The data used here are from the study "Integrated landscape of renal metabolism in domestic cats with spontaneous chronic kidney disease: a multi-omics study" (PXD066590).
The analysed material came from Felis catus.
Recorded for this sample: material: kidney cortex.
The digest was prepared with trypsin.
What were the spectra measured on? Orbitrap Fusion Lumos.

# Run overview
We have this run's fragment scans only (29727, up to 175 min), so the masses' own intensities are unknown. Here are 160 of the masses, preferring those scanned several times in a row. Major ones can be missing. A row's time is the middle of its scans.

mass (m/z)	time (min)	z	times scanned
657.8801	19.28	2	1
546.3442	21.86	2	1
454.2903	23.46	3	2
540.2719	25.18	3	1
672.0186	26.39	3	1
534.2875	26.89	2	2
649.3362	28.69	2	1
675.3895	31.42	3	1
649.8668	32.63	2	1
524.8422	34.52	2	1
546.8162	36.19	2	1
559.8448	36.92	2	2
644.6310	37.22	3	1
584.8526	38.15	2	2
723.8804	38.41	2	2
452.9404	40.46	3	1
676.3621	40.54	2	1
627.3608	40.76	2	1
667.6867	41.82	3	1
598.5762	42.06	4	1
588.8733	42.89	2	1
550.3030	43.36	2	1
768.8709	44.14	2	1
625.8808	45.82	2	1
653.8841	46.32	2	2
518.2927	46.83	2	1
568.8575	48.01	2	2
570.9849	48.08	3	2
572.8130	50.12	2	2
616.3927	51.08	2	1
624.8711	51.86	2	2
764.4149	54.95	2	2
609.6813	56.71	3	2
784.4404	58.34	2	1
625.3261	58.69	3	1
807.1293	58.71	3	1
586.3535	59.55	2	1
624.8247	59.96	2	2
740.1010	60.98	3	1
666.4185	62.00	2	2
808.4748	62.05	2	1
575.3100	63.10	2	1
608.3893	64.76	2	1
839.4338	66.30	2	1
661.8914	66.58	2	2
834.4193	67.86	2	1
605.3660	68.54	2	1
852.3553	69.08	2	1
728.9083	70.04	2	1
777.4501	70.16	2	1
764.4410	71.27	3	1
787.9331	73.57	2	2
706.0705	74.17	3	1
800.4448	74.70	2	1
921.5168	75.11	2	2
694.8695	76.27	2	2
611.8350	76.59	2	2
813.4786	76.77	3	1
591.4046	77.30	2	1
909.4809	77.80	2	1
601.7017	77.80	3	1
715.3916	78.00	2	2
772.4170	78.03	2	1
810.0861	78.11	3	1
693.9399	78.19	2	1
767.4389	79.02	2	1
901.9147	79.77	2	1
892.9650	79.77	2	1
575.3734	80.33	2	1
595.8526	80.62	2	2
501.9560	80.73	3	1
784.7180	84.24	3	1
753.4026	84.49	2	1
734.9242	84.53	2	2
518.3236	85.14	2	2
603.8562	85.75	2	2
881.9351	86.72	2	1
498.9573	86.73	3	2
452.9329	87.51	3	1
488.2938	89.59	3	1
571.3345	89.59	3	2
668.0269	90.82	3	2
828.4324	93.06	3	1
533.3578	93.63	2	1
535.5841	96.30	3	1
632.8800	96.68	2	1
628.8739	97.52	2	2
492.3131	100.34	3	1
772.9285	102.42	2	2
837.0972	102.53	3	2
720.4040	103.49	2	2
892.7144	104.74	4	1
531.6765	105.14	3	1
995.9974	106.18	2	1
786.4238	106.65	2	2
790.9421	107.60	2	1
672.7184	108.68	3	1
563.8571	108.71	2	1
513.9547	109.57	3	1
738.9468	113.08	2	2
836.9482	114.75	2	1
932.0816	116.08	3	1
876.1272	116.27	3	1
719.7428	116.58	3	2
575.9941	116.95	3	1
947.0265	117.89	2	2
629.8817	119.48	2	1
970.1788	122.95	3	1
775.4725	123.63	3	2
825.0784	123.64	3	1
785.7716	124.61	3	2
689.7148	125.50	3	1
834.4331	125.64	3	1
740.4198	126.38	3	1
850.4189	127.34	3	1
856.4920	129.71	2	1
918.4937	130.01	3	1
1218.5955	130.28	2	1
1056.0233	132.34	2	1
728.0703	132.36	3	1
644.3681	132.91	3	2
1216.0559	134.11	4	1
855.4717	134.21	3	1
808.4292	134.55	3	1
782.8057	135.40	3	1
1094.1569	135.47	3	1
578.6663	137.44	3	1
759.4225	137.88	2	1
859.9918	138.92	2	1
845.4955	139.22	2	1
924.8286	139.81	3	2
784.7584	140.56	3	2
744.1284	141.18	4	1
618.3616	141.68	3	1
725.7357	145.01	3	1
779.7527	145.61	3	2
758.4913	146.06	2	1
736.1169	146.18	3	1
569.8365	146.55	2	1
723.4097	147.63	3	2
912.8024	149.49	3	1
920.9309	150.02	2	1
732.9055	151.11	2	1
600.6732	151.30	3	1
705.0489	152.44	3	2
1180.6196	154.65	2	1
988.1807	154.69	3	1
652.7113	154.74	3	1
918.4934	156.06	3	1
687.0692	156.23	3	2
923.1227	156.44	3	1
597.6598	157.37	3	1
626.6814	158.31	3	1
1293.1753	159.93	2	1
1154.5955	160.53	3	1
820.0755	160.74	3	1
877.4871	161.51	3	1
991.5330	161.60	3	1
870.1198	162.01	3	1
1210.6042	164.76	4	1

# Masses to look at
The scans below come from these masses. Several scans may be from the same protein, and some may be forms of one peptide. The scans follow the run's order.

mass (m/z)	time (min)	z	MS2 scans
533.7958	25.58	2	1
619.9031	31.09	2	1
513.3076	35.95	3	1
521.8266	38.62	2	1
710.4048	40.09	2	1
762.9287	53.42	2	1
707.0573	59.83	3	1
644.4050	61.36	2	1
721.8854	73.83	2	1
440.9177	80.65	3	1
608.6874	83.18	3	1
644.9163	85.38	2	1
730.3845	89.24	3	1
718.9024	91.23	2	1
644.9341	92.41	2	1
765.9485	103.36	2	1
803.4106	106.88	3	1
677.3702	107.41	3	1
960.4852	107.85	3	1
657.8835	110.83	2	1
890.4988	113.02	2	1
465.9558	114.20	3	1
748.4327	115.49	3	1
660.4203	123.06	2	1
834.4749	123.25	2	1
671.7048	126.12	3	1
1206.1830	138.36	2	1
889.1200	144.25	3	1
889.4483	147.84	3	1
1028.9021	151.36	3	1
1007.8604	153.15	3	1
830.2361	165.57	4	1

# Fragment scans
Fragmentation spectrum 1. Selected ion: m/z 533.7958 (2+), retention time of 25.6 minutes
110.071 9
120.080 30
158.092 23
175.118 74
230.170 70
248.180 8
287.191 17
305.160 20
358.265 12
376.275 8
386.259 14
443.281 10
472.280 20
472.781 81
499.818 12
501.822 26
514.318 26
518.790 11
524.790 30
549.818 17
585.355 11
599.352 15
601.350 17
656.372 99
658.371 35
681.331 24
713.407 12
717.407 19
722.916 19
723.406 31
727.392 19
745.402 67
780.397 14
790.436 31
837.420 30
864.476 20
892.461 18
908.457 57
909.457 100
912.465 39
Identified fragments: {"F immonium": 120.080, "y1-NH3": 158.092, "y1": 175.118, "whole tag": 230.170, "b1": 287.191, "y2-NH3": 305.160, "a2": 358.265, "b2": 386.259, "b3": 443.281, "b4": 514.318, "parent-H2O++": 524.790, "b5": 601.350, "b6": 658.371, "y7": 681.331, "a7": 717.407, "b7-H2O": 727.392, "b7": 745.402, "y8": 780.397}
Best hit: [+229.1629]-GVGASGSFR [0.99]
Protein: Histone H1.0 (H1-0, A0ABI8A3L6)

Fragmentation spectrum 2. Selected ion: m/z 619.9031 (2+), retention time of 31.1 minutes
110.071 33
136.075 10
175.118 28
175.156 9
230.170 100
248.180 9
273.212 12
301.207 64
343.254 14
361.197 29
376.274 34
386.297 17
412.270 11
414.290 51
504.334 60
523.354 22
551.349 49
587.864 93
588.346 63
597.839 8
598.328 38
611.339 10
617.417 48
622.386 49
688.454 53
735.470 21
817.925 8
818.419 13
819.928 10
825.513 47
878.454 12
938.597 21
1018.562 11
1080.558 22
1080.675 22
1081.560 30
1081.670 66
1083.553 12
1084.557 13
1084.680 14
Identified fragments: {"H immonium": 110.071, "whole tag": 230.170, "a1": 273.212, "b1": 301.207, "y1": 376.274, "a2": 386.297, "b2": 414.290, "y3": 504.334, "a3": 523.354, "b3": 551.349, "y4": 617.417, "b4": 622.386, "y5": 688.454, "b5": 735.470, "y6": 825.513, "y7": 938.597}
Best hit: [+229.1629]-ALHALGAK[+229.1629] [0.99]
Protein: Carbonyl reductase [NADPH] 2-like (A0ABI7Y459)

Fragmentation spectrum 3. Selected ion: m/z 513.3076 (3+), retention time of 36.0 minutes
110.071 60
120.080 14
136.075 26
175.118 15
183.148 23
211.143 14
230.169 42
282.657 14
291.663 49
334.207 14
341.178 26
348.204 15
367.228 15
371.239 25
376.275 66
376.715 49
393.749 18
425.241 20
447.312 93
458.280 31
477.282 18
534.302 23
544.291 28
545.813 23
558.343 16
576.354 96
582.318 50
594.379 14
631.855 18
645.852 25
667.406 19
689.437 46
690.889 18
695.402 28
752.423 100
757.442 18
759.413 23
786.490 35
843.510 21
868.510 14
Identified fragments: {"H immonium": 110.071, "int. PL-CO": 183.148, "int. PL": 211.143, "whole tag": 230.169, "b3-H2O++": 282.657, "b3++": 291.663, "b4++": 348.204, "b1": 367.228, "y1": 376.275, "b5++": 376.715, "y5++": 393.749, "b6++": 425.241, "y2": 447.312, "y3-H2O": 558.343, "y3": 576.354, "b3": 582.318, "a4": 667.406, "y4": 689.437, "b4": 695.402, "b5": 752.423, "y5": 786.490, "y6": 843.510}
Best hit: [+229.1629]-HTNLGPLEAK[+229.1629] [0.99]
Protein: MACPF domain-containing protein (C8A, A0ABI8A625)

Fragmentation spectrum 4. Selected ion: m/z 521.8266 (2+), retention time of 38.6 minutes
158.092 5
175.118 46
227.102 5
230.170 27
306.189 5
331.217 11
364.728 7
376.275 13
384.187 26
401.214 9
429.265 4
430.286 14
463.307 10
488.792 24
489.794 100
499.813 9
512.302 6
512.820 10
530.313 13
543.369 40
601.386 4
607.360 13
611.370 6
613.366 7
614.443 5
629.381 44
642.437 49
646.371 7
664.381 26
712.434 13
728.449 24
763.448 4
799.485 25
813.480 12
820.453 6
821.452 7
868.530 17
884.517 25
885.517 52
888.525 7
Identified fragments: {"y1-NH3": 158.092, "y1": 175.118, "whole tag": 230.170, "b1": 331.217, "y3-NH3": 384.187, "y3": 401.214, "b2": 430.286, "parent-H2O++": 512.820, "b3": 543.369, "y5": 613.366, "a4": 614.443, "b4": 642.437, "y6": 712.434, "b6": 868.530}
Best hit: [+229.1629]-TVLVPER [0.98]
Protein: Sidoreflexin (WBP1L, A0ABI7XDH8)

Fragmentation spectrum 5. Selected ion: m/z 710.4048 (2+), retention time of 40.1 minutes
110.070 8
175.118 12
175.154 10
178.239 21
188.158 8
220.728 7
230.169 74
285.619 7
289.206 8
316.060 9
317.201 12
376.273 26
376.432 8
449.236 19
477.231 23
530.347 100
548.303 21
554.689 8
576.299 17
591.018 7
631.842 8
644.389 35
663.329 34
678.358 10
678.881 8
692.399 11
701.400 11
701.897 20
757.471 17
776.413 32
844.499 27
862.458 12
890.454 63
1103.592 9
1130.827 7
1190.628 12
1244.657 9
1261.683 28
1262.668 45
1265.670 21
Identified fragments: {"whole tag": 230.169, "a1": 289.206, "b1": 317.201, "y1": 376.273, "a2": 449.236, "b2": 477.231, "y3": 530.347, "a3": 548.303, "b3": 576.299, "y4": 644.389, "b4": 663.329, "parent-H2O++": 701.400, "y5": 757.471, "b5": 776.413, "y6": 844.499, "a6": 862.458, "b6": 890.454, "y8": 1103.592}
Best hit: [+229.1629]-SC[+57.0215]VSLNPGK[+229.1629] [0.99]
Protein: Mannose receptor C-type 1 (MRC1, A0ABI7XE34)

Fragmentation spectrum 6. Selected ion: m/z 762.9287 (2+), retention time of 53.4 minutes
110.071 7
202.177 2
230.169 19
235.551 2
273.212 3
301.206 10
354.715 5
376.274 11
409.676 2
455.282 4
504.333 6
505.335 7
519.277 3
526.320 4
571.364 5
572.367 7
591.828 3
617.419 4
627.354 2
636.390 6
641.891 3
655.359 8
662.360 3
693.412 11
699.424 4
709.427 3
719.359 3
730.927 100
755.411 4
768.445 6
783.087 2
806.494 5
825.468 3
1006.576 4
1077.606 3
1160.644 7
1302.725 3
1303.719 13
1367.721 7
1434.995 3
Identified fragments: {"whole tag": 230.169, "a1": 273.212, "b1": 301.206, "y1": 376.274, "b3-CH4SO": 455.282, "b3": 519.277, "b4-CH4SO": 526.320, "y3": 636.390, "b5-CH4SO": 655.359, "y4": 693.412, "b5": 719.359, "parent-CH4SO++": 730.927, "b6-CH4SO": 768.445, "y5": 806.494, "b7-CH4SO": 825.468, "y7": 1006.576, "y8": 1077.606, "y9-CH4SO": 1160.644}
Best hit: [+229.1629]-AM[+15.9949]AAELGPYK[+229.1629] [0.99]
Protein: Carbonyl reductase [NADPH] 2-like (A0ABI7Y459)

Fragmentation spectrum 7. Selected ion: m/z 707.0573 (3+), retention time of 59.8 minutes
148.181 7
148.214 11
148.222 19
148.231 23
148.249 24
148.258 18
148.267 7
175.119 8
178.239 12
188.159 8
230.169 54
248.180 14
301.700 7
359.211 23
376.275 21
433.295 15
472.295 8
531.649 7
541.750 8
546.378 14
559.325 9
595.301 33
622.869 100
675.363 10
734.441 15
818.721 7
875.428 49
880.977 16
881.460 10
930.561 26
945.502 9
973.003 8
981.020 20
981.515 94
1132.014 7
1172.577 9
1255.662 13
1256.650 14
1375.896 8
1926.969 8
Identified fragments: {"whole tag": 230.169, "b1": 359.211, "y1": 376.275, "y2": 433.295, "b2": 472.295, "y3": 546.378, "b3": 559.325, "b9++": 595.301, "y10++": 622.869, "y5": 734.441, "b6": 875.428, "y15++": 880.977, "y7": 930.561, "b9-NH3": 1172.577}
Best hit: [+229.1629]-EISNSDGTRPVGMLGK[+229.1629] [0.99]
Protein: Pre-mRNA-splicing factor RBM22 (RBM22, A0ABI7YF49)

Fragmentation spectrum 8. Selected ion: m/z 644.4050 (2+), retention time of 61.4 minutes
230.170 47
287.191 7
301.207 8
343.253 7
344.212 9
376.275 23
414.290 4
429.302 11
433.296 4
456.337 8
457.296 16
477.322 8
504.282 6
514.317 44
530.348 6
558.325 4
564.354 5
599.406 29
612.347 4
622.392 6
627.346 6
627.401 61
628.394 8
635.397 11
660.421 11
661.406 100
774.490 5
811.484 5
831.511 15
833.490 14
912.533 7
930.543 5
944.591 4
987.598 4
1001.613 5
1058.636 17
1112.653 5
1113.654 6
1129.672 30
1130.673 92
Identified fragments: {"whole tag": 230.170, "b1": 287.191, "b2": 344.212, "y1": 376.275, "a3": 429.302, "b3": 457.296, "y2": 477.322, "b4": 514.317, "y3": 564.354, "a5": 599.406, "b5": 627.401, "parent-H2O++": 635.397, "y4": 661.406, "y5": 774.490, "b7": 811.484, "y6": 831.511, "b8": 912.533, "y7": 944.591, "y8": 1001.613}
Best hit: [+229.1629]-GGLGLPSTK[+229.1629] [0.99]
Protein: Ubiquinol-cytochrome c reductase core protein 2 (UQCRC2, A0ABI7YQ76)

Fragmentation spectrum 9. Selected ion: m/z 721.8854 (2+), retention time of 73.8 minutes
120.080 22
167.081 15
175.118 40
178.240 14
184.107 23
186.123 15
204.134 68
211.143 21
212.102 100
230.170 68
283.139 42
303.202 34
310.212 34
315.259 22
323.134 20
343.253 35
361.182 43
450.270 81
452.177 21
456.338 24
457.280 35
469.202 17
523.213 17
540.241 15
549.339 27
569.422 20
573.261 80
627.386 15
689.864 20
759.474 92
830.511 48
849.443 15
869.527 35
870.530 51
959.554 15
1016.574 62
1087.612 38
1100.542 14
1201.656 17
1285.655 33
Identified fragments: {"y1": 175.118, "whole tag": 230.170, "a1": 315.259, "b1": 343.253, "y3": 361.182, "b2": 456.338, "b3": 569.422, "y5": 573.261, "b6": 869.527, "b6 iso1": 870.530}
Best hit: [+229.1629]-IILANDPDADR at M+1 [0.60]; alternatively [+229.1629]-IILAN[+0.9840]DPDADR [0.25]
Either deamidation, or the instrument picked a heavier isotope.
Protein: Phosphoglucomutase 2 (PGM2, A0ABI7YVM4)

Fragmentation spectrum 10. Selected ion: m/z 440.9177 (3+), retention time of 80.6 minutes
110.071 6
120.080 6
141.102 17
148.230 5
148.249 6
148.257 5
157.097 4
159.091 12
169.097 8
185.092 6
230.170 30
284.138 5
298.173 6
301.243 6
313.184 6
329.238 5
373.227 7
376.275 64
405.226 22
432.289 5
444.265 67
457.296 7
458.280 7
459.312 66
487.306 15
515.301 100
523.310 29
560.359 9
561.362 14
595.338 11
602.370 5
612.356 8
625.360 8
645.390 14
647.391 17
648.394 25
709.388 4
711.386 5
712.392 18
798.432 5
Identified fragments: {"int. AP-CO": 141.102, "W immonium": 159.091, "int. AP": 169.097, "whole tag": 230.170, "int. PW": 284.138, "a1": 301.243, "b1": 329.238, "y1": 376.275, "b2": 444.265, "y2-CH4SO": 459.312, "a3": 487.306, "b3": 515.301, "y2": 523.310, "b4": 612.356, "y3-CH4SO": 645.390, "y3": 709.388, "b5": 798.432}
Best hit: [+229.1629]-VDAPWM[+15.9949]K[+229.1629] [0.99]
Protein: D-amino-acid oxidase (DAO, A0ABI8ACL7)

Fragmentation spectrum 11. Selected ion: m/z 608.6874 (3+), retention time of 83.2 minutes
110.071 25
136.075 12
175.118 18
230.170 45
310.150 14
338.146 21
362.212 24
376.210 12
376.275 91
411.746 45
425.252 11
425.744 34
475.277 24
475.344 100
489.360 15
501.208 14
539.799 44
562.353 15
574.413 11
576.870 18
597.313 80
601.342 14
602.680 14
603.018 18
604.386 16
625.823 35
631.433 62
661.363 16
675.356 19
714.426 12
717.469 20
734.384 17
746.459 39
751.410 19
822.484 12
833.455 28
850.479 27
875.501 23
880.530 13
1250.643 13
Identified fragments: {"whole tag": 230.170, "b4++": 376.210, "y1": 376.275, "b5++": 425.744, "b6++": 475.277, "y2": 475.344, "b7++": 539.799, "y3": 574.413, "b8++": 597.313, "parent-H2O+++": 602.680, "parent-H2O+++ iso1": 603.018, "b9++": 625.823, "y4": 631.433, "b10++": 675.356, "b4-NH3": 734.384, "y5": 746.459, "b4": 751.410, "a5": 822.484, "b5-NH3": 833.455, "b5": 850.479, "y6": 875.501, "b9": 1250.643}
Best hit: [+229.1629]-RFSMVVEDGVVK[+229.1629] [0.99]
Protein: Peroxiredoxin-5 (A0ABI7YRC6)

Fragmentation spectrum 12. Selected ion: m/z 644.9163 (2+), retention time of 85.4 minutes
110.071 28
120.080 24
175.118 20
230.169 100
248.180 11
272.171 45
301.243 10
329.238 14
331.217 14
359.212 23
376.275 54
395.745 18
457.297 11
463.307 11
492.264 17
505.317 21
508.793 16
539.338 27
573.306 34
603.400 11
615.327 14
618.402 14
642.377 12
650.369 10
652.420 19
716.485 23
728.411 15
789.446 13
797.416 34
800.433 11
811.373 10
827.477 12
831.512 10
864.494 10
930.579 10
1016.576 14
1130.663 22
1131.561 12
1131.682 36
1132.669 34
Identified fragments: {"whole tag": 230.169, "a1": 301.243, "b1": 329.238, "y1": 376.275, "b2": 457.297, "y2": 505.317, "y3": 618.402}
Best hit: [+229.1629]-VQTILEK[+229.1629] [0.90]
Protein: BAG cochaperone 3 (BAG3, A0ABI7WYZ1)

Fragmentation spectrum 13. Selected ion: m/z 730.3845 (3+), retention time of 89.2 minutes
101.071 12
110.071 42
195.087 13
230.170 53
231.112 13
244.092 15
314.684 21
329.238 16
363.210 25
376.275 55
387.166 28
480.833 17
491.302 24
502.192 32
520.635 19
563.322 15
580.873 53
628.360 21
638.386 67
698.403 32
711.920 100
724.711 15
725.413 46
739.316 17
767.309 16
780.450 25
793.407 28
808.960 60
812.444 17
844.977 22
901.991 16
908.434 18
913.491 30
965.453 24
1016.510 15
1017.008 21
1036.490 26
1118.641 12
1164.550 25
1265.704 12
Identified fragments: {"Q immonium": 101.071, "H immonium": 110.071, "whole tag": 230.170, "y3++": 314.684, "b1": 329.238, "y4++": 363.210, "y1": 376.275, "y2": 491.302, "y3": 628.360, "parent-NH3+++": 724.711, "y4": 725.413, "b4": 793.407, "y5": 812.444, "y6": 913.491}
Best hit: [+229.1629]-VYWDNGAQITSPHDK[+229.1629] [0.99]
Protein: Phosphoglucomutase 2 (PGM2, A0ABI7YVM4)

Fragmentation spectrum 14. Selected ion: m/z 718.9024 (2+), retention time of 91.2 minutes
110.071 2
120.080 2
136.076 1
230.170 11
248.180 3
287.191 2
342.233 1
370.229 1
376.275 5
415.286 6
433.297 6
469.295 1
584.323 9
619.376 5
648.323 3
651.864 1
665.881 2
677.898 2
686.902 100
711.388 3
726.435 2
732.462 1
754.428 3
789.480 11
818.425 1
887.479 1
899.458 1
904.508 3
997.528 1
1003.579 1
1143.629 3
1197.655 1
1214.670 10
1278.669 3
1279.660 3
Identified fragments: no ion series assigned
Best hit: unknown

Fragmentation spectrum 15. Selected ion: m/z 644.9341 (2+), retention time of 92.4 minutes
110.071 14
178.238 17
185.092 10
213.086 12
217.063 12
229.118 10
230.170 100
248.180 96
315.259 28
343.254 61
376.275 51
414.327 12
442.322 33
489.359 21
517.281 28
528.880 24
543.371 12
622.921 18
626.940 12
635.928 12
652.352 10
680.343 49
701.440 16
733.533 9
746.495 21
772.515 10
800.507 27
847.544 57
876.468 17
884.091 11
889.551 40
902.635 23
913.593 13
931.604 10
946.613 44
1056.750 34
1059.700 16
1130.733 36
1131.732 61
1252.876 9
Identified fragments: {"whole tag": 230.170, "a1": 315.259, "b1": 343.254, "y1": 376.275, "a2": 414.327, "b2": 442.322, "y2": 489.359, "b3": 543.371, "parent-H2O++": 635.928, "b5": 701.440, "y5": 746.495, "a6": 772.515, "b6": 800.507, "y6": 847.544, "b7": 913.593, "y7": 946.613}
Best hit: [+229.1629]-LVTTGVLK[+229.1629] [0.98]
Protein: Histone H1.0 (H1-0, A0ABI8A3L6)

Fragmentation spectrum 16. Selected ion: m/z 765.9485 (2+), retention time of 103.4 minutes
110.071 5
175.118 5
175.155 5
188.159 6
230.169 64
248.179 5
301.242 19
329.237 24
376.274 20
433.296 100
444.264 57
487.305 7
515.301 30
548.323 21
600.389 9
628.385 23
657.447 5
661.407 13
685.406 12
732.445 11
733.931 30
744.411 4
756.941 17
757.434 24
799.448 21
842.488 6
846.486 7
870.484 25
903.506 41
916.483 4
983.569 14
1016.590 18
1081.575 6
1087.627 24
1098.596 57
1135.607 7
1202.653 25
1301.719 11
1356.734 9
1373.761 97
Identified fragments: {"whole tag": 230.169, "a1": 301.242, "b1": 329.237, "y1": 376.274, "y2": 433.296, "b2": 444.264, "a3": 487.305, "b3": 515.301, "y3": 548.323, "a4": 600.389, "b4": 628.385, "y4": 661.407, "b5": 685.406, "y5": 732.445, "parent-H2O++": 756.941, "parent-NH3++": 757.434, "b6": 799.448, "a7": 842.488, "y6": 846.486, "b7": 870.484, "y7": 903.506, "b8": 983.569, "y8": 1016.590, "b9-NH3": 1081.575, "y9": 1087.627, "b9": 1098.596, "y10": 1202.653}
Best hit: [+229.1629]-VDALGNAIDGK[+229.1629] [0.99]
Protein: ATP synthase subunit alpha (ATP5F1A, A0ABI7YD11)

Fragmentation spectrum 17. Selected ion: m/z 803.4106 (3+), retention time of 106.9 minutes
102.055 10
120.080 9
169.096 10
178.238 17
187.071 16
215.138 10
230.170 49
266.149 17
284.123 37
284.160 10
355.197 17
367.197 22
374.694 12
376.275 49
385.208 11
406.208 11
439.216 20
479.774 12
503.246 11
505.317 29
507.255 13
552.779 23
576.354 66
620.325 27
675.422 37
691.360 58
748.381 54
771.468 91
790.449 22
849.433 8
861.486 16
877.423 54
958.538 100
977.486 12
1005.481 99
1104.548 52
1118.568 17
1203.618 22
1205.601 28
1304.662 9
Identified fragments: {"E immonium": 102.055, "F immonium": 120.080, "int. PA": 169.096, "int. DA": 187.071, "whole tag": 230.170, "int. PAD": 284.123, "y1": 376.275, "y7++": 479.774, "y2": 505.317, "y3": 576.354, "b3": 620.325, "y4": 675.422, "b4": 691.360, "b5": 748.381, "y5": 790.449, "a6": 849.433, "y6": 861.486, "b6": 877.423, "y7": 958.538, "a7": 977.486, "b7": 1005.481, "b8": 1104.548, "y8": 1118.568, "b9": 1203.618, "y9": 1205.601, "y10": 1304.662}
Best hit: [+229.1629]-FQDAGEQVVSC[+57.0215]PADVAEK[+229.1629] [0.99]
Protein: 3-hydroxyisobutyrate dehydrogenase (HIBADH, A0ABI7XB76)

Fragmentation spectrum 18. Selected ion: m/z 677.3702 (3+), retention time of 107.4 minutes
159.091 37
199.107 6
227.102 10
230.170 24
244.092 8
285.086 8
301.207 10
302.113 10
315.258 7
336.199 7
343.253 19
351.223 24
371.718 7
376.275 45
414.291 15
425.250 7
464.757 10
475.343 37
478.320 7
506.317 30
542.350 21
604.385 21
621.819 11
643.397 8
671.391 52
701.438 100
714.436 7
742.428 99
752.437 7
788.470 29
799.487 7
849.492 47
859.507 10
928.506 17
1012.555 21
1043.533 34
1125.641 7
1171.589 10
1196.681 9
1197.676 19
Identified fragments: {"W immonium": 159.091, "int. PE-CO": 199.107, "int. PE": 227.102, "whole tag": 230.170, "int. DQ": 244.092, "b1": 301.207, "int. WD": 302.113, "y4++": 351.223, "y1": 376.275, "b2": 414.291, "y2": 475.343, "b3": 542.350, "y3": 604.385, "a4": 643.397, "b4": 671.391, "y4": 701.438, "a5": 714.436, "b5": 742.428, "y5": 788.470, "y6": 859.507, "b6": 928.506, "b7": 1043.533, "b8": 1171.589}
Best hit: [+229.1629]-AIQEAWDQASPEVK[+229.1629] [0.99]
Protein: Retinol dehydrogenase 16 (RDH16, A0ABI7Y505)

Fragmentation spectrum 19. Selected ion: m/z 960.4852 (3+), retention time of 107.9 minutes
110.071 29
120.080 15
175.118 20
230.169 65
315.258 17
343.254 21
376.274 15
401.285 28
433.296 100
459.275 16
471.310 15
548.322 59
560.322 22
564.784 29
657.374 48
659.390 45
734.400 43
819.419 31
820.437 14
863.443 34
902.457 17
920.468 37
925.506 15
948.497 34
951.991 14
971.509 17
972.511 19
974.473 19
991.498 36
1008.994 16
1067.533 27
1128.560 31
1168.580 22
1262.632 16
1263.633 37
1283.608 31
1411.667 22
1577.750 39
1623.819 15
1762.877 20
Identified fragments: {"H immonium": 110.071, "F immonium": 120.080, "whole tag": 230.169, "y1": 376.274, "y2": 433.296, "b2": 459.275, "y3": 548.322, "b3": 560.322, "y7++": 564.784, "b4": 659.390, "y4": 734.400, "b5": 819.419, "y5": 863.443, "b6-H2O": 902.457, "b6": 920.468, "y6-NH3": 974.473, "y6": 991.498, "b16++": 1008.994, "b7": 1067.533, "y7": 1128.560, "b8": 1168.580, "b9": 1283.608, "b11": 1411.667, "b13": 1623.819}
Best hit: [+229.1629]-TQTVC[+57.0215]TFTN[+0.9840]GALVQHQEWDGK[+229.1629] [0.98]
Protein: Fatty acid binding protein 5 (A0ABI7W789)

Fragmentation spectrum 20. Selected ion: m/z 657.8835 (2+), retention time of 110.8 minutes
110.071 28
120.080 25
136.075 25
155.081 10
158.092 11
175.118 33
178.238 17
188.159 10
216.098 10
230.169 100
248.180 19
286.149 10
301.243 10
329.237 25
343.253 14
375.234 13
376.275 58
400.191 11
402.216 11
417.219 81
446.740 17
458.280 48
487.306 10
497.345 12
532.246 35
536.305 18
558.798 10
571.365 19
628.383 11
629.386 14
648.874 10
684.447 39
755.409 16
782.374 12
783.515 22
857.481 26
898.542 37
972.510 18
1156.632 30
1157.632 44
Identified fragments: {"y1-NH3": 158.092, "y1": 175.118, "whole tag": 230.169, "y3-NH3": 286.149, "b1": 343.253, "y4-NH3": 400.191, "y4": 417.219, "b2": 458.280, "y5": 532.246, "b3": 571.365, "parent-H2O++": 648.874, "b4": 684.447, "b5": 783.515, "y8": 857.481, "b6": 898.542, "y9": 972.510}
Best hit: [+229.1629]-IDILVN[+0.9840]NAGR [0.99]
Protein: Dehydrogenase/reductase 7 (DHRS7, A0ABI7ZD10)

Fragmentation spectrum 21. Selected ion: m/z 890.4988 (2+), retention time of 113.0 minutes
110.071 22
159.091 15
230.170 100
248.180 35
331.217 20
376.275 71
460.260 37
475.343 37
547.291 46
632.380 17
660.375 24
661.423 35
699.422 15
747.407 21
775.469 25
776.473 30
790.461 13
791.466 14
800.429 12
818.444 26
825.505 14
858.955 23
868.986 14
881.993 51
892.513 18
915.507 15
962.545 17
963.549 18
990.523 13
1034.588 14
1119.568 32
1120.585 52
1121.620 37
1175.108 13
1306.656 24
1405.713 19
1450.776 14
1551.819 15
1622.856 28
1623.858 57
Identified fragments: {"W immonium": 159.091, "whole tag": 230.170, "b1": 331.217, "y1": 376.275, "b2": 460.260, "y2": 475.343, "b3": 547.291, "a4": 632.380, "b4": 660.375, "y3": 661.423, "b5": 747.407, "y4": 790.461, "b6-H2O": 800.429, "b6": 818.444, "y6": 962.545, "y6 iso1": 963.549, "b8": 990.523, "b9": 1119.568}
Best hit: [+229.1629]-TESISAATEWVK[+229.1629] [0.99]
Protein: Retinol dehydrogenase 16 (RDH16, A0ABI7Y505)

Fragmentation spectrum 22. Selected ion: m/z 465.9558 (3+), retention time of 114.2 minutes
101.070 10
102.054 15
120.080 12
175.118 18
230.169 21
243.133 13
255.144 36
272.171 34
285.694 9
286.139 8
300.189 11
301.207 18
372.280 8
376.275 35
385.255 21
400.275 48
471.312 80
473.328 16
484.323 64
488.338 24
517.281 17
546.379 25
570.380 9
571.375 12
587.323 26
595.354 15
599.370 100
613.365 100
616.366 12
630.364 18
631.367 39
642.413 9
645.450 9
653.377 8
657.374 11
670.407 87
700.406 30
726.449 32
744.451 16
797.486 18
Identified fragments: {"Q immonium": 101.070, "E immonium": 102.054, "y1": 175.118, "whole tag": 230.169, "int. LE": 243.133, "y2-NH3": 255.144, "y2": 272.171, "b1": 301.207, "a2": 372.280, "y3": 385.255, "b2": 400.275, "b3": 471.312, "y4": 484.323, "a4": 571.375, "y5-H2O": 595.354, "b4": 599.370, "y5": 613.365, "a5": 642.413, "b5-NH3": 653.377, "b5": 670.407, "y6": 726.449, "y7": 797.486}
Best hit: [+229.1629]-AVAQALEVIPR [0.99]
Protein: T-complex protein 1 subunit gamma (CCT3, A0ABI7XF76)

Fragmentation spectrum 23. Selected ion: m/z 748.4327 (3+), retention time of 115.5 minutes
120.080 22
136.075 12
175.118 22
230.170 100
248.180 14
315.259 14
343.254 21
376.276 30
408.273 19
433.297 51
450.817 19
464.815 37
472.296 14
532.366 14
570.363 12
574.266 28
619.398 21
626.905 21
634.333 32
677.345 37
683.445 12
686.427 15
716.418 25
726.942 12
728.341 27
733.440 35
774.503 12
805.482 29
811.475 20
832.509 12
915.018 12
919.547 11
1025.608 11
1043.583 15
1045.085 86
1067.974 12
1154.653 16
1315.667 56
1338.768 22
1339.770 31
Identified fragments: {"y1": 175.118, "whole tag": 230.170, "b3++": 408.273, "b4++": 464.815, "b7++": 570.363, "b8++": 626.905, "y5": 634.333, "b9++": 683.445, "b11++": 805.482, "y12": 1315.667}
Best hit: [+229.1629]-VEK[+229.1629]IPGGIIEDSC[+57.0215]VLR [0.90]
Protein: T-complex protein 1 subunit gamma (CCT3, A0ABI7XF76)

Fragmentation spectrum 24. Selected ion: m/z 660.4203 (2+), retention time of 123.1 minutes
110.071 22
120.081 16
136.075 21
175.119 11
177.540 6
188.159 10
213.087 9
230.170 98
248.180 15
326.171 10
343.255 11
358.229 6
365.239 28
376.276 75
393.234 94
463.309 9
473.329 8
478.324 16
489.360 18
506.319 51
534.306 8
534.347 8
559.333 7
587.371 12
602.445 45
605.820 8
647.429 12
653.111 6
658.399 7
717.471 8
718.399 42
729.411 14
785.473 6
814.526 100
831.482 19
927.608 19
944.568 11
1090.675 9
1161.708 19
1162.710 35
Identified fragments: {"Y immonium": 136.075, "int. PD": 213.087, "whole tag": 230.170, "int. LPD": 326.171, "a1": 365.239, "y1": 376.276, "b1": 393.234, "a2": 478.324, "y2": 489.360, "b2": 506.319, "y3": 602.445, "y4": 717.471, "b4": 718.399, "y5": 814.526, "b5": 831.482, "y6": 927.608, "b6": 944.568}
Best hit: [+229.1629]-YLPDIIK[+229.1629] [0.99]
Protein: protein-serine/threonine phosphatase (PPM1G, A0ABI7X5V2)

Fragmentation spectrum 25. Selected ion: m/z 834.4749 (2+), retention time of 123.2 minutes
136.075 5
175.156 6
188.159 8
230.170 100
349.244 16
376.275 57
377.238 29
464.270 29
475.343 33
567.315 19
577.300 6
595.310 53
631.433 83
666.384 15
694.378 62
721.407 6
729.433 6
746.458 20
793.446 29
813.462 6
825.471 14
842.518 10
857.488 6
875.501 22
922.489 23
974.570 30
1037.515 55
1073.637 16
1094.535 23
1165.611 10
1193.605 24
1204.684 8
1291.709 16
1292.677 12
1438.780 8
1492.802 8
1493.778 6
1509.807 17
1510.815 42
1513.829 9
Compared with scan 11, the neutral mass is about 156.11 Da lighter. The peaks in common include that scan's y1, y2, y4, y5 and y6. Moved by the same mass: scan 11's b4 to 595.310 (b3 here), b5 to 694.378 (b4 here), b9 to 1094.535 (b8 here).
Identified fragments: {"whole tag": 230.170, "a1": 349.244, "y1": 376.275, "b1": 377.238, "b2": 464.270, "y2": 475.343, "a3": 567.315, "b3-H2O": 577.300, "b3": 595.310, "y4": 631.433, "a4": 666.384, "b4": 694.378, "y5-NH3": 729.433, "y5": 746.458, "b5": 793.446, "parent-H2O++": 825.471, "y6-H2O": 857.488, "y6": 875.501, "b6": 922.489, "y7": 974.570, "b7": 1037.515, "y8": 1073.637, "b8": 1094.535, "a9": 1165.611, "b9": 1193.605, "y9": 1204.684, "y10": 1291.709, "b10": 1292.677}
Best hit: [+229.1629]-FSMVVEDGVVK[+229.1629] [0.99]
Protein: Peroxiredoxin-5 (A0ABI7YRC6)

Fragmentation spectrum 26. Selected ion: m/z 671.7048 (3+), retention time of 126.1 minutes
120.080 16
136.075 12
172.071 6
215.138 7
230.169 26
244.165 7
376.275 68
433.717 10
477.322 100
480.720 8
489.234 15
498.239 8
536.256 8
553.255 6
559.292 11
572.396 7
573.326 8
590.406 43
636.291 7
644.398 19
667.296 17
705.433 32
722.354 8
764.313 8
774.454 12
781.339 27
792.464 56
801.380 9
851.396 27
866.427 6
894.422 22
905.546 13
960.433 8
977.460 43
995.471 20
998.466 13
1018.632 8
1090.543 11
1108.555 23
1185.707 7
Identified fragments: {"b2": 172.071, "int. IT": 215.138, "whole tag": 230.169, "y1": 376.275, "y2": 477.322, "b10-H2O++": 489.234, "b10++": 498.239, "b6": 536.256, "y3-H2O": 572.396, "y3": 590.406, "b7": 667.296, "y4": 705.433, "b8-NH3": 764.313, "y5-H2O": 774.454, "b8": 781.339, "y5": 792.464, "a9": 866.427, "b9": 894.422, "y6": 905.546, "b10-H2O": 977.460, "b10": 995.471, "y7": 1018.632, "b11-H2O": 1090.543, "b11": 1108.555}
Best hit: NGGLGHMNITLLSDLTK[+229.1629] [0.99]
Protein: Thioredoxin-dependent peroxide reductase, mitochondrial (PRDX3, A0ABI7WRS3)

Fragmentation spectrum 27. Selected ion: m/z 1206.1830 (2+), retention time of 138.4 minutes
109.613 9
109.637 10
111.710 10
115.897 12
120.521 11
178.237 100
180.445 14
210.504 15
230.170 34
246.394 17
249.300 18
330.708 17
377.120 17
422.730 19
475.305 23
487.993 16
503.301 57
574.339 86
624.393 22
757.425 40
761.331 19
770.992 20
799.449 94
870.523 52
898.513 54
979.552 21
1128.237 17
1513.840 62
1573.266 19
Identified fragments: {"whole tag": 230.170, "a3": 475.305, "b3": 503.301, "b4": 574.339, "y3": 624.393, "y11++": 757.425, "b7": 799.449, "a8": 870.523, "b8": 898.513, "y11": 1513.840}
Best hit: [+229.1629]-TTAAPAGVPPLPQDLEFTK[+229.1629] [0.90]
Protein: Ubiquinol-cytochrome c reductase core protein 2 (UQCRC2, A0ABI7YQ76)

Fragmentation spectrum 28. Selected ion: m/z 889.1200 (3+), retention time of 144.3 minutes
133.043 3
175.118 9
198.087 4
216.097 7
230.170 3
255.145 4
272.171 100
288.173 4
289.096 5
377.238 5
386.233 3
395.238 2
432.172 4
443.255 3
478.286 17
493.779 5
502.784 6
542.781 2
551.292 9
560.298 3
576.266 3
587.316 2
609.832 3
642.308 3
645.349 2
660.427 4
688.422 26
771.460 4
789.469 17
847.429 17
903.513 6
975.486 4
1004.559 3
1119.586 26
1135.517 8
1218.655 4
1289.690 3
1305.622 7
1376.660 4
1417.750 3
Identified fragments: {"C(cam) immonium": 133.043, "y1": 175.118, "int. TN-H2O": 198.087, "int. TN": 216.097, "whole tag": 230.170, "y2-NH3": 255.145, "y2": 272.171, "int. C[+57.0215]Q": 289.096, "b1": 377.238, "int. TNTD": 432.172, "b2": 478.286, "int. PYLSD": 576.266, "y5": 587.316, "int. PLTNTD": 642.308, "a4": 660.427, "b4": 688.422, "b5-H2O": 771.460, "b5": 789.469, "y7": 847.429, "b6": 903.513, "y8": 975.486, "b7": 1004.559, "b8": 1119.586, "y9": 1135.517, "b9": 1218.655, "b10": 1289.690, "y11": 1305.622, "y12": 1376.660, "b12": 1417.750}
Best hit: [+229.1629]-FTPLTNTDVAAGLC[+57.0215]QPYLSDPR [0.99]
Protein: D-amino-acid oxidase (DAO, A0ABI8ACL7)

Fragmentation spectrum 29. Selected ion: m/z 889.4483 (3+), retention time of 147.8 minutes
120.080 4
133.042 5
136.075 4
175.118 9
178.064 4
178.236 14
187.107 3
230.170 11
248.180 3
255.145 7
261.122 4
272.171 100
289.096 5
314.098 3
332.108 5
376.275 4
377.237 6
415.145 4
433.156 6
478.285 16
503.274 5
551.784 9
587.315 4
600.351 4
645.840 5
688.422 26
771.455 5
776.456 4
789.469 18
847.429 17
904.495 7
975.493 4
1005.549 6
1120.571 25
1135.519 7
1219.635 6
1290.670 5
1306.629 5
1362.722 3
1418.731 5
Against scan 28, the neutral mass is about 0.98 Da heavier. Recurring here: that scan's b4, b5, y1, y2, y5, y7, y8 and y9. Moved by the same mass: scan 28's b6 to 904.495, b7 to 1005.549, b8 to 1120.571, b9 to 1219.635, b10 to 1290.670.
Identified fragments: {"F immonium": 120.080, "C(cam) immonium": 133.042, "Y immonium": 136.075, "y1": 175.118, "whole tag": 230.170, "y2-NH3": 255.145, "int. PY": 261.122, "y2": 272.171, "int. C[+57.0215]Q": 289.096, "int. N[+0.9840]TD-H2O": 314.098, "int. N[+0.9840]TD": 332.108, "b1": 377.237, "int. TN[+0.9840]TD": 433.156, "b2": 478.285, "y5": 587.315, "b4": 688.422, "b5-H2O": 771.455, "b5": 789.469, "y7": 847.429, "b6": 904.495, "y8": 975.493, "b7": 1005.549, "b8": 1120.571, "y9": 1135.519, "b9": 1219.635, "b10": 1290.670, "b12": 1418.731}
Best hit: [+229.1629]-FTPLTN[+0.9840]TDVAAGLC[+57.0215]QPYLSDPR [0.99]
Protein: D-amino-acid oxidase (DAO, A0ABI8ACL7)

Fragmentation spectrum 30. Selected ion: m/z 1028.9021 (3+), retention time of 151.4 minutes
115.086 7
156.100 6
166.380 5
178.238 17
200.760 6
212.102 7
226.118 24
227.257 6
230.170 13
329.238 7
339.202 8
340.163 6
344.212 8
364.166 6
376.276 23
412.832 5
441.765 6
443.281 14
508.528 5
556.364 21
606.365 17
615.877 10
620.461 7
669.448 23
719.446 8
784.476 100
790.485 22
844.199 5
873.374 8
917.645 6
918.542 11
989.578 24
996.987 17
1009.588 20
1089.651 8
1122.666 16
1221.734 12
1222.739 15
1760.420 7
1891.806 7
Identified fragments: {"int. PGG": 212.102, "int. PQ": 226.118, "whole tag": 230.170, "int. PQL": 339.202, "int. PGGGA": 340.163, "b1": 344.212, "y1": 376.276, "b2": 443.281, "b3": 556.364, "y3": 606.365, "b4": 669.448, "y4": 719.446, "b5": 784.476, "y5": 790.485, "y6": 918.542, "y7": 989.578, "b7": 1009.588, "b8": 1122.666, "b9": 1221.734, "b9 iso1": 1222.739}
Best hit: [+229.1629]-NVLLDPQLVPGGGASEM[+15.9949]AVAQALTEK[+229.1629] at M+2 [0.85]; alternatively [+229.1629]-NVLLDPQLVP[+15.9949]GGGASEMAVAQALTEK[+229.1629] at M+2 [0.10]
Too few site-determining ions to place the modification firmly.
Protein: T-complex protein 1 subunit gamma (CCT3, A0ABI7XF76)

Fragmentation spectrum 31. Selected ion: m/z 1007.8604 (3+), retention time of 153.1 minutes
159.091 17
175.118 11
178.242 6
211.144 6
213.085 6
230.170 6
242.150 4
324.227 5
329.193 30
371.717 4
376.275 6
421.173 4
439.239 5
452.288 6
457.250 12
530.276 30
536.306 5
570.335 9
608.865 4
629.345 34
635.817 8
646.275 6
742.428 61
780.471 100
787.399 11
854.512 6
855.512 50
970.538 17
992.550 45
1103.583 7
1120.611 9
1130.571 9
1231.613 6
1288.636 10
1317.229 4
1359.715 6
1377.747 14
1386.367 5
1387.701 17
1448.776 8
Identified fragments: {"W immonium": 159.091, "y1": 175.118, "int. PL": 211.144, "int. PD": 213.085, "whole tag": 230.170, "int. LQ": 242.150, "int. PLL": 324.227, "y3": 329.193, "y4-H2O": 439.239, "int. PLLQ": 452.288, "y4": 457.250, "b4": 530.276, "int. PDPLL": 536.306, "y5": 570.335, "b5": 629.345, "b6": 742.428, "y7": 780.471, "b7": 855.512, "b8": 970.538, "y9": 992.550, "y10-NH3": 1103.583, "y10": 1120.611, "b9": 1130.571, "b10": 1231.613, "b11": 1288.636, "a12": 1359.715, "y13": 1377.747, "b12": 1387.701, "y14": 1448.776}
Best hit: [+229.1629]-GGADVIIN[+0.9840]C[+57.0215]TGVWAGSLQPDPLLQPGR [0.99]
Protein: D-amino-acid oxidase (DAO, A0ABI8ACL7)

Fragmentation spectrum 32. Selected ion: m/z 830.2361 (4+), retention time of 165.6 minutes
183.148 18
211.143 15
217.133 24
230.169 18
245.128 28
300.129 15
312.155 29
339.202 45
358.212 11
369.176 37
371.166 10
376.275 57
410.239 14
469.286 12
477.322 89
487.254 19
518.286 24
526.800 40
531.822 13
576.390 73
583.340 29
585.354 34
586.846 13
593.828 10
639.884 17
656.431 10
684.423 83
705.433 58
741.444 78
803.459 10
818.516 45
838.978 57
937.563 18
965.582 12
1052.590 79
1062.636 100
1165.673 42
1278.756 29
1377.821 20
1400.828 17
Identified fragments: {"int. PL-CO": 183.148, "int. PL": 211.143, "int. PF-CO": 217.133, "whole tag": 230.169, "int. PF": 245.128, "int. NNA": 300.129, "int. PVD": 312.155, "int. PLQ": 339.202, "int. PFL": 358.212, "int. GPVD": 369.176, "int. NNAA": 371.166, "y1": 376.275, "int. APLQ": 410.239, "y2": 477.322, "int. PFLE": 487.254, "y7++": 531.822, "y3": 576.390, "b4": 585.354, "y8-H2O++": 586.846, "a5": 656.431, "b5": 684.423, "y4": 705.433, "b6": 741.444, "y5": 818.516, "b8": 937.563, "y6": 965.582, "b9": 1052.590, "y7": 1062.636, "b10": 1165.673, "b11": 1278.756, "b12": 1377.821, "y10": 1400.828}
Best hit: [+229.1629]-ALGNVGPVDLLVNNAAVAPLQPFLEVTK[+229.1629] [0.99]
Protein: Carbonyl reductase [NADPH] 2-like (A0ABI7Y459)

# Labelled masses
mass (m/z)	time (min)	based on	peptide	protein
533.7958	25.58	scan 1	[+229.1629]-GVGASGSFR	H1-0
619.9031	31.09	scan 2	[+229.1629]-ALHALGAK[+229.1629]	Carbonyl reductase [NADPH] 2-like (A0ABI7Y459)
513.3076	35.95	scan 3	[+229.1629]-HTNLGPLEAK[+229.1629]	C8A
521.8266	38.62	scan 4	[+229.1629]-TVLVPER	WBP1L
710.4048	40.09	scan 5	[+229.1629]-SC[+57.0215]VSLNPGK[+229.1629]	MRC1
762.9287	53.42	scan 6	[+229.1629]-AM[+15.9949]AAELGPYK[+229.1629]	Carbonyl reductase [NADPH] 2-like (A0ABI7Y459)
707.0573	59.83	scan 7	[+229.1629]-EISNSDGTRPVGMLGK[+229.1629]	RBM22
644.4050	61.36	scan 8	[+229.1629]-GGLGLPSTK[+229.1629]	UQCRC2
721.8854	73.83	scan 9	[+229.1629]-IILANDPDADR at M+1 (uncertain)	PGM2
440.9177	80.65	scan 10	[+229.1629]-VDAPWM[+15.9949]K[+229.1629]	DAO
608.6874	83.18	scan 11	[+229.1629]-RFSMVVEDGVVK[+229.1629]	Peroxiredoxin-5 (A0ABI7YRC6)
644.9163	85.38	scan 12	[+229.1629]-VQTILEK[+229.1629]	BAG3
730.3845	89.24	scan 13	[+229.1629]-VYWDNGAQITSPHDK[+229.1629]	PGM2
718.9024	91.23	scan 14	unknown	-
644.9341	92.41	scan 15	[+229.1629]-LVTTGVLK[+229.1629]	H1-0
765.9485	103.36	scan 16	[+229.1629]-VDALGNAIDGK[+229.1629]	ATP5F1A
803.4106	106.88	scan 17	[+229.1629]-FQDAGEQVVSC[+57.0215]PADVAEK[+229.1629]	HIBADH
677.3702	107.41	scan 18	[+229.1629]-AIQEAWDQASPEVK[+229.1629]	RDH16
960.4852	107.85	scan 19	[+229.1629]-TQTVC[+57.0215]TFTN[+0.9840]GALVQHQEWDGK[+229.1629]	Fatty acid binding protein 5 (A0ABI7W789)
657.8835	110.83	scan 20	[+229.1629]-IDILVN[+0.9840]NAGR	DHRS7
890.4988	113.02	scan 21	[+229.1629]-TESISAATEWVK[+229.1629]	RDH16
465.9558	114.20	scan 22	[+229.1629]-AVAQALEVIPR	CCT3
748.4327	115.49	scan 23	[+229.1629]-VEK[+229.1629]IPGGIIEDSC[+57.0215]VLR	CCT3
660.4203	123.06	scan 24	[+229.1629]-YLPDIIK[+229.1629]	PPM1G
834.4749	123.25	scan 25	[+229.1629]-FSMVVEDGVVK[+229.1629]	Peroxiredoxin-5 (A0ABI7YRC6)
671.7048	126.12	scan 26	NGGLGHMNITLLSDLTK[+229.1629]	PRDX3
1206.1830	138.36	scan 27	[+229.1629]-TTAAPAGVPPLPQDLEFTK[+229.1629]	UQCRC2
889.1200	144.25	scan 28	[+229.1629]-FTPLTNTDVAAGLC[+57.0215]QPYLSDPR	DAO
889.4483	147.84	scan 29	[+229.1629]-FTPLTN[+0.9840]TDVAAGLC[+57.0215]QPYLSDPR	DAO
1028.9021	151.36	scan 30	[+229.1629]-NVLLDPQLVPGGGASEM[+15.9949]AVAQALTEK[+229.1629] at M+2 (site uncertain)	CCT3
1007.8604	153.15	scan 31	[+229.1629]-GGADVIIN[+0.9840]C[+57.0215]TGVWAGSLQPDPLLQPGR	DAO
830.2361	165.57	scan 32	[+229.1629]-ALGNVGPVDLLVNNAAVAPLQPFLEVTK[+229.1629]	Carbonyl reductase [NADPH] 2-like (A0ABI7Y459)

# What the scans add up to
- Scans 1 and 15: 2 peptides of Histone H1.0 (H1-0, A0ABI8A3L6). These scans cover residues 75-82 and 86-94 of its 183 residues.
- Scans 2, 6 and 32: 3 peptides of Carbonyl reductase [NADPH] 2-like (A0ABI7Y459). These scans cover residues 96-103, 140-167 and 232-241 of its 314 residues.
- Scans 8 and 27: 2 peptides of Ubiquinol-cytochrome c reductase core protein 2 (UQCRC2, A0ABI7YQ76). These scans cover residues 24-42 and 242-250 of its 453 residues.
- Scans 9 and 13: 2 peptides of Phosphoglucomutase 2 (PGM2, A0ABI7YVM4). These scans cover residues 176-190 and 317-327 of its 612 residues.
- Scans 10, 28, 29 and 31: 3 peptides of D-amino-acid oxidase (DAO, A0ABI8ACL7). These scans cover residues 39-60, 173-199 and 305-311 of its 447 residues.
- Scans 11 and 25: 2 peptides of Peroxiredoxin-5 (A0ABI7YRC6). These scans cover residues 126-137 of its 160 residues.
- Scans 18 and 21: 2 peptides of Retinol dehydrogenase 16 (RDH16, A0ABI7Y505). These scans cover residues 161-172 and 296-309 of its 391 residues.
- Scans 22, 23 and 30: 3 peptides of T-complex protein 1 subunit gamma (CCT3, A0ABI7XF76). These scans cover residues 201-216, 400-425 and 439-449 of its 545 residues.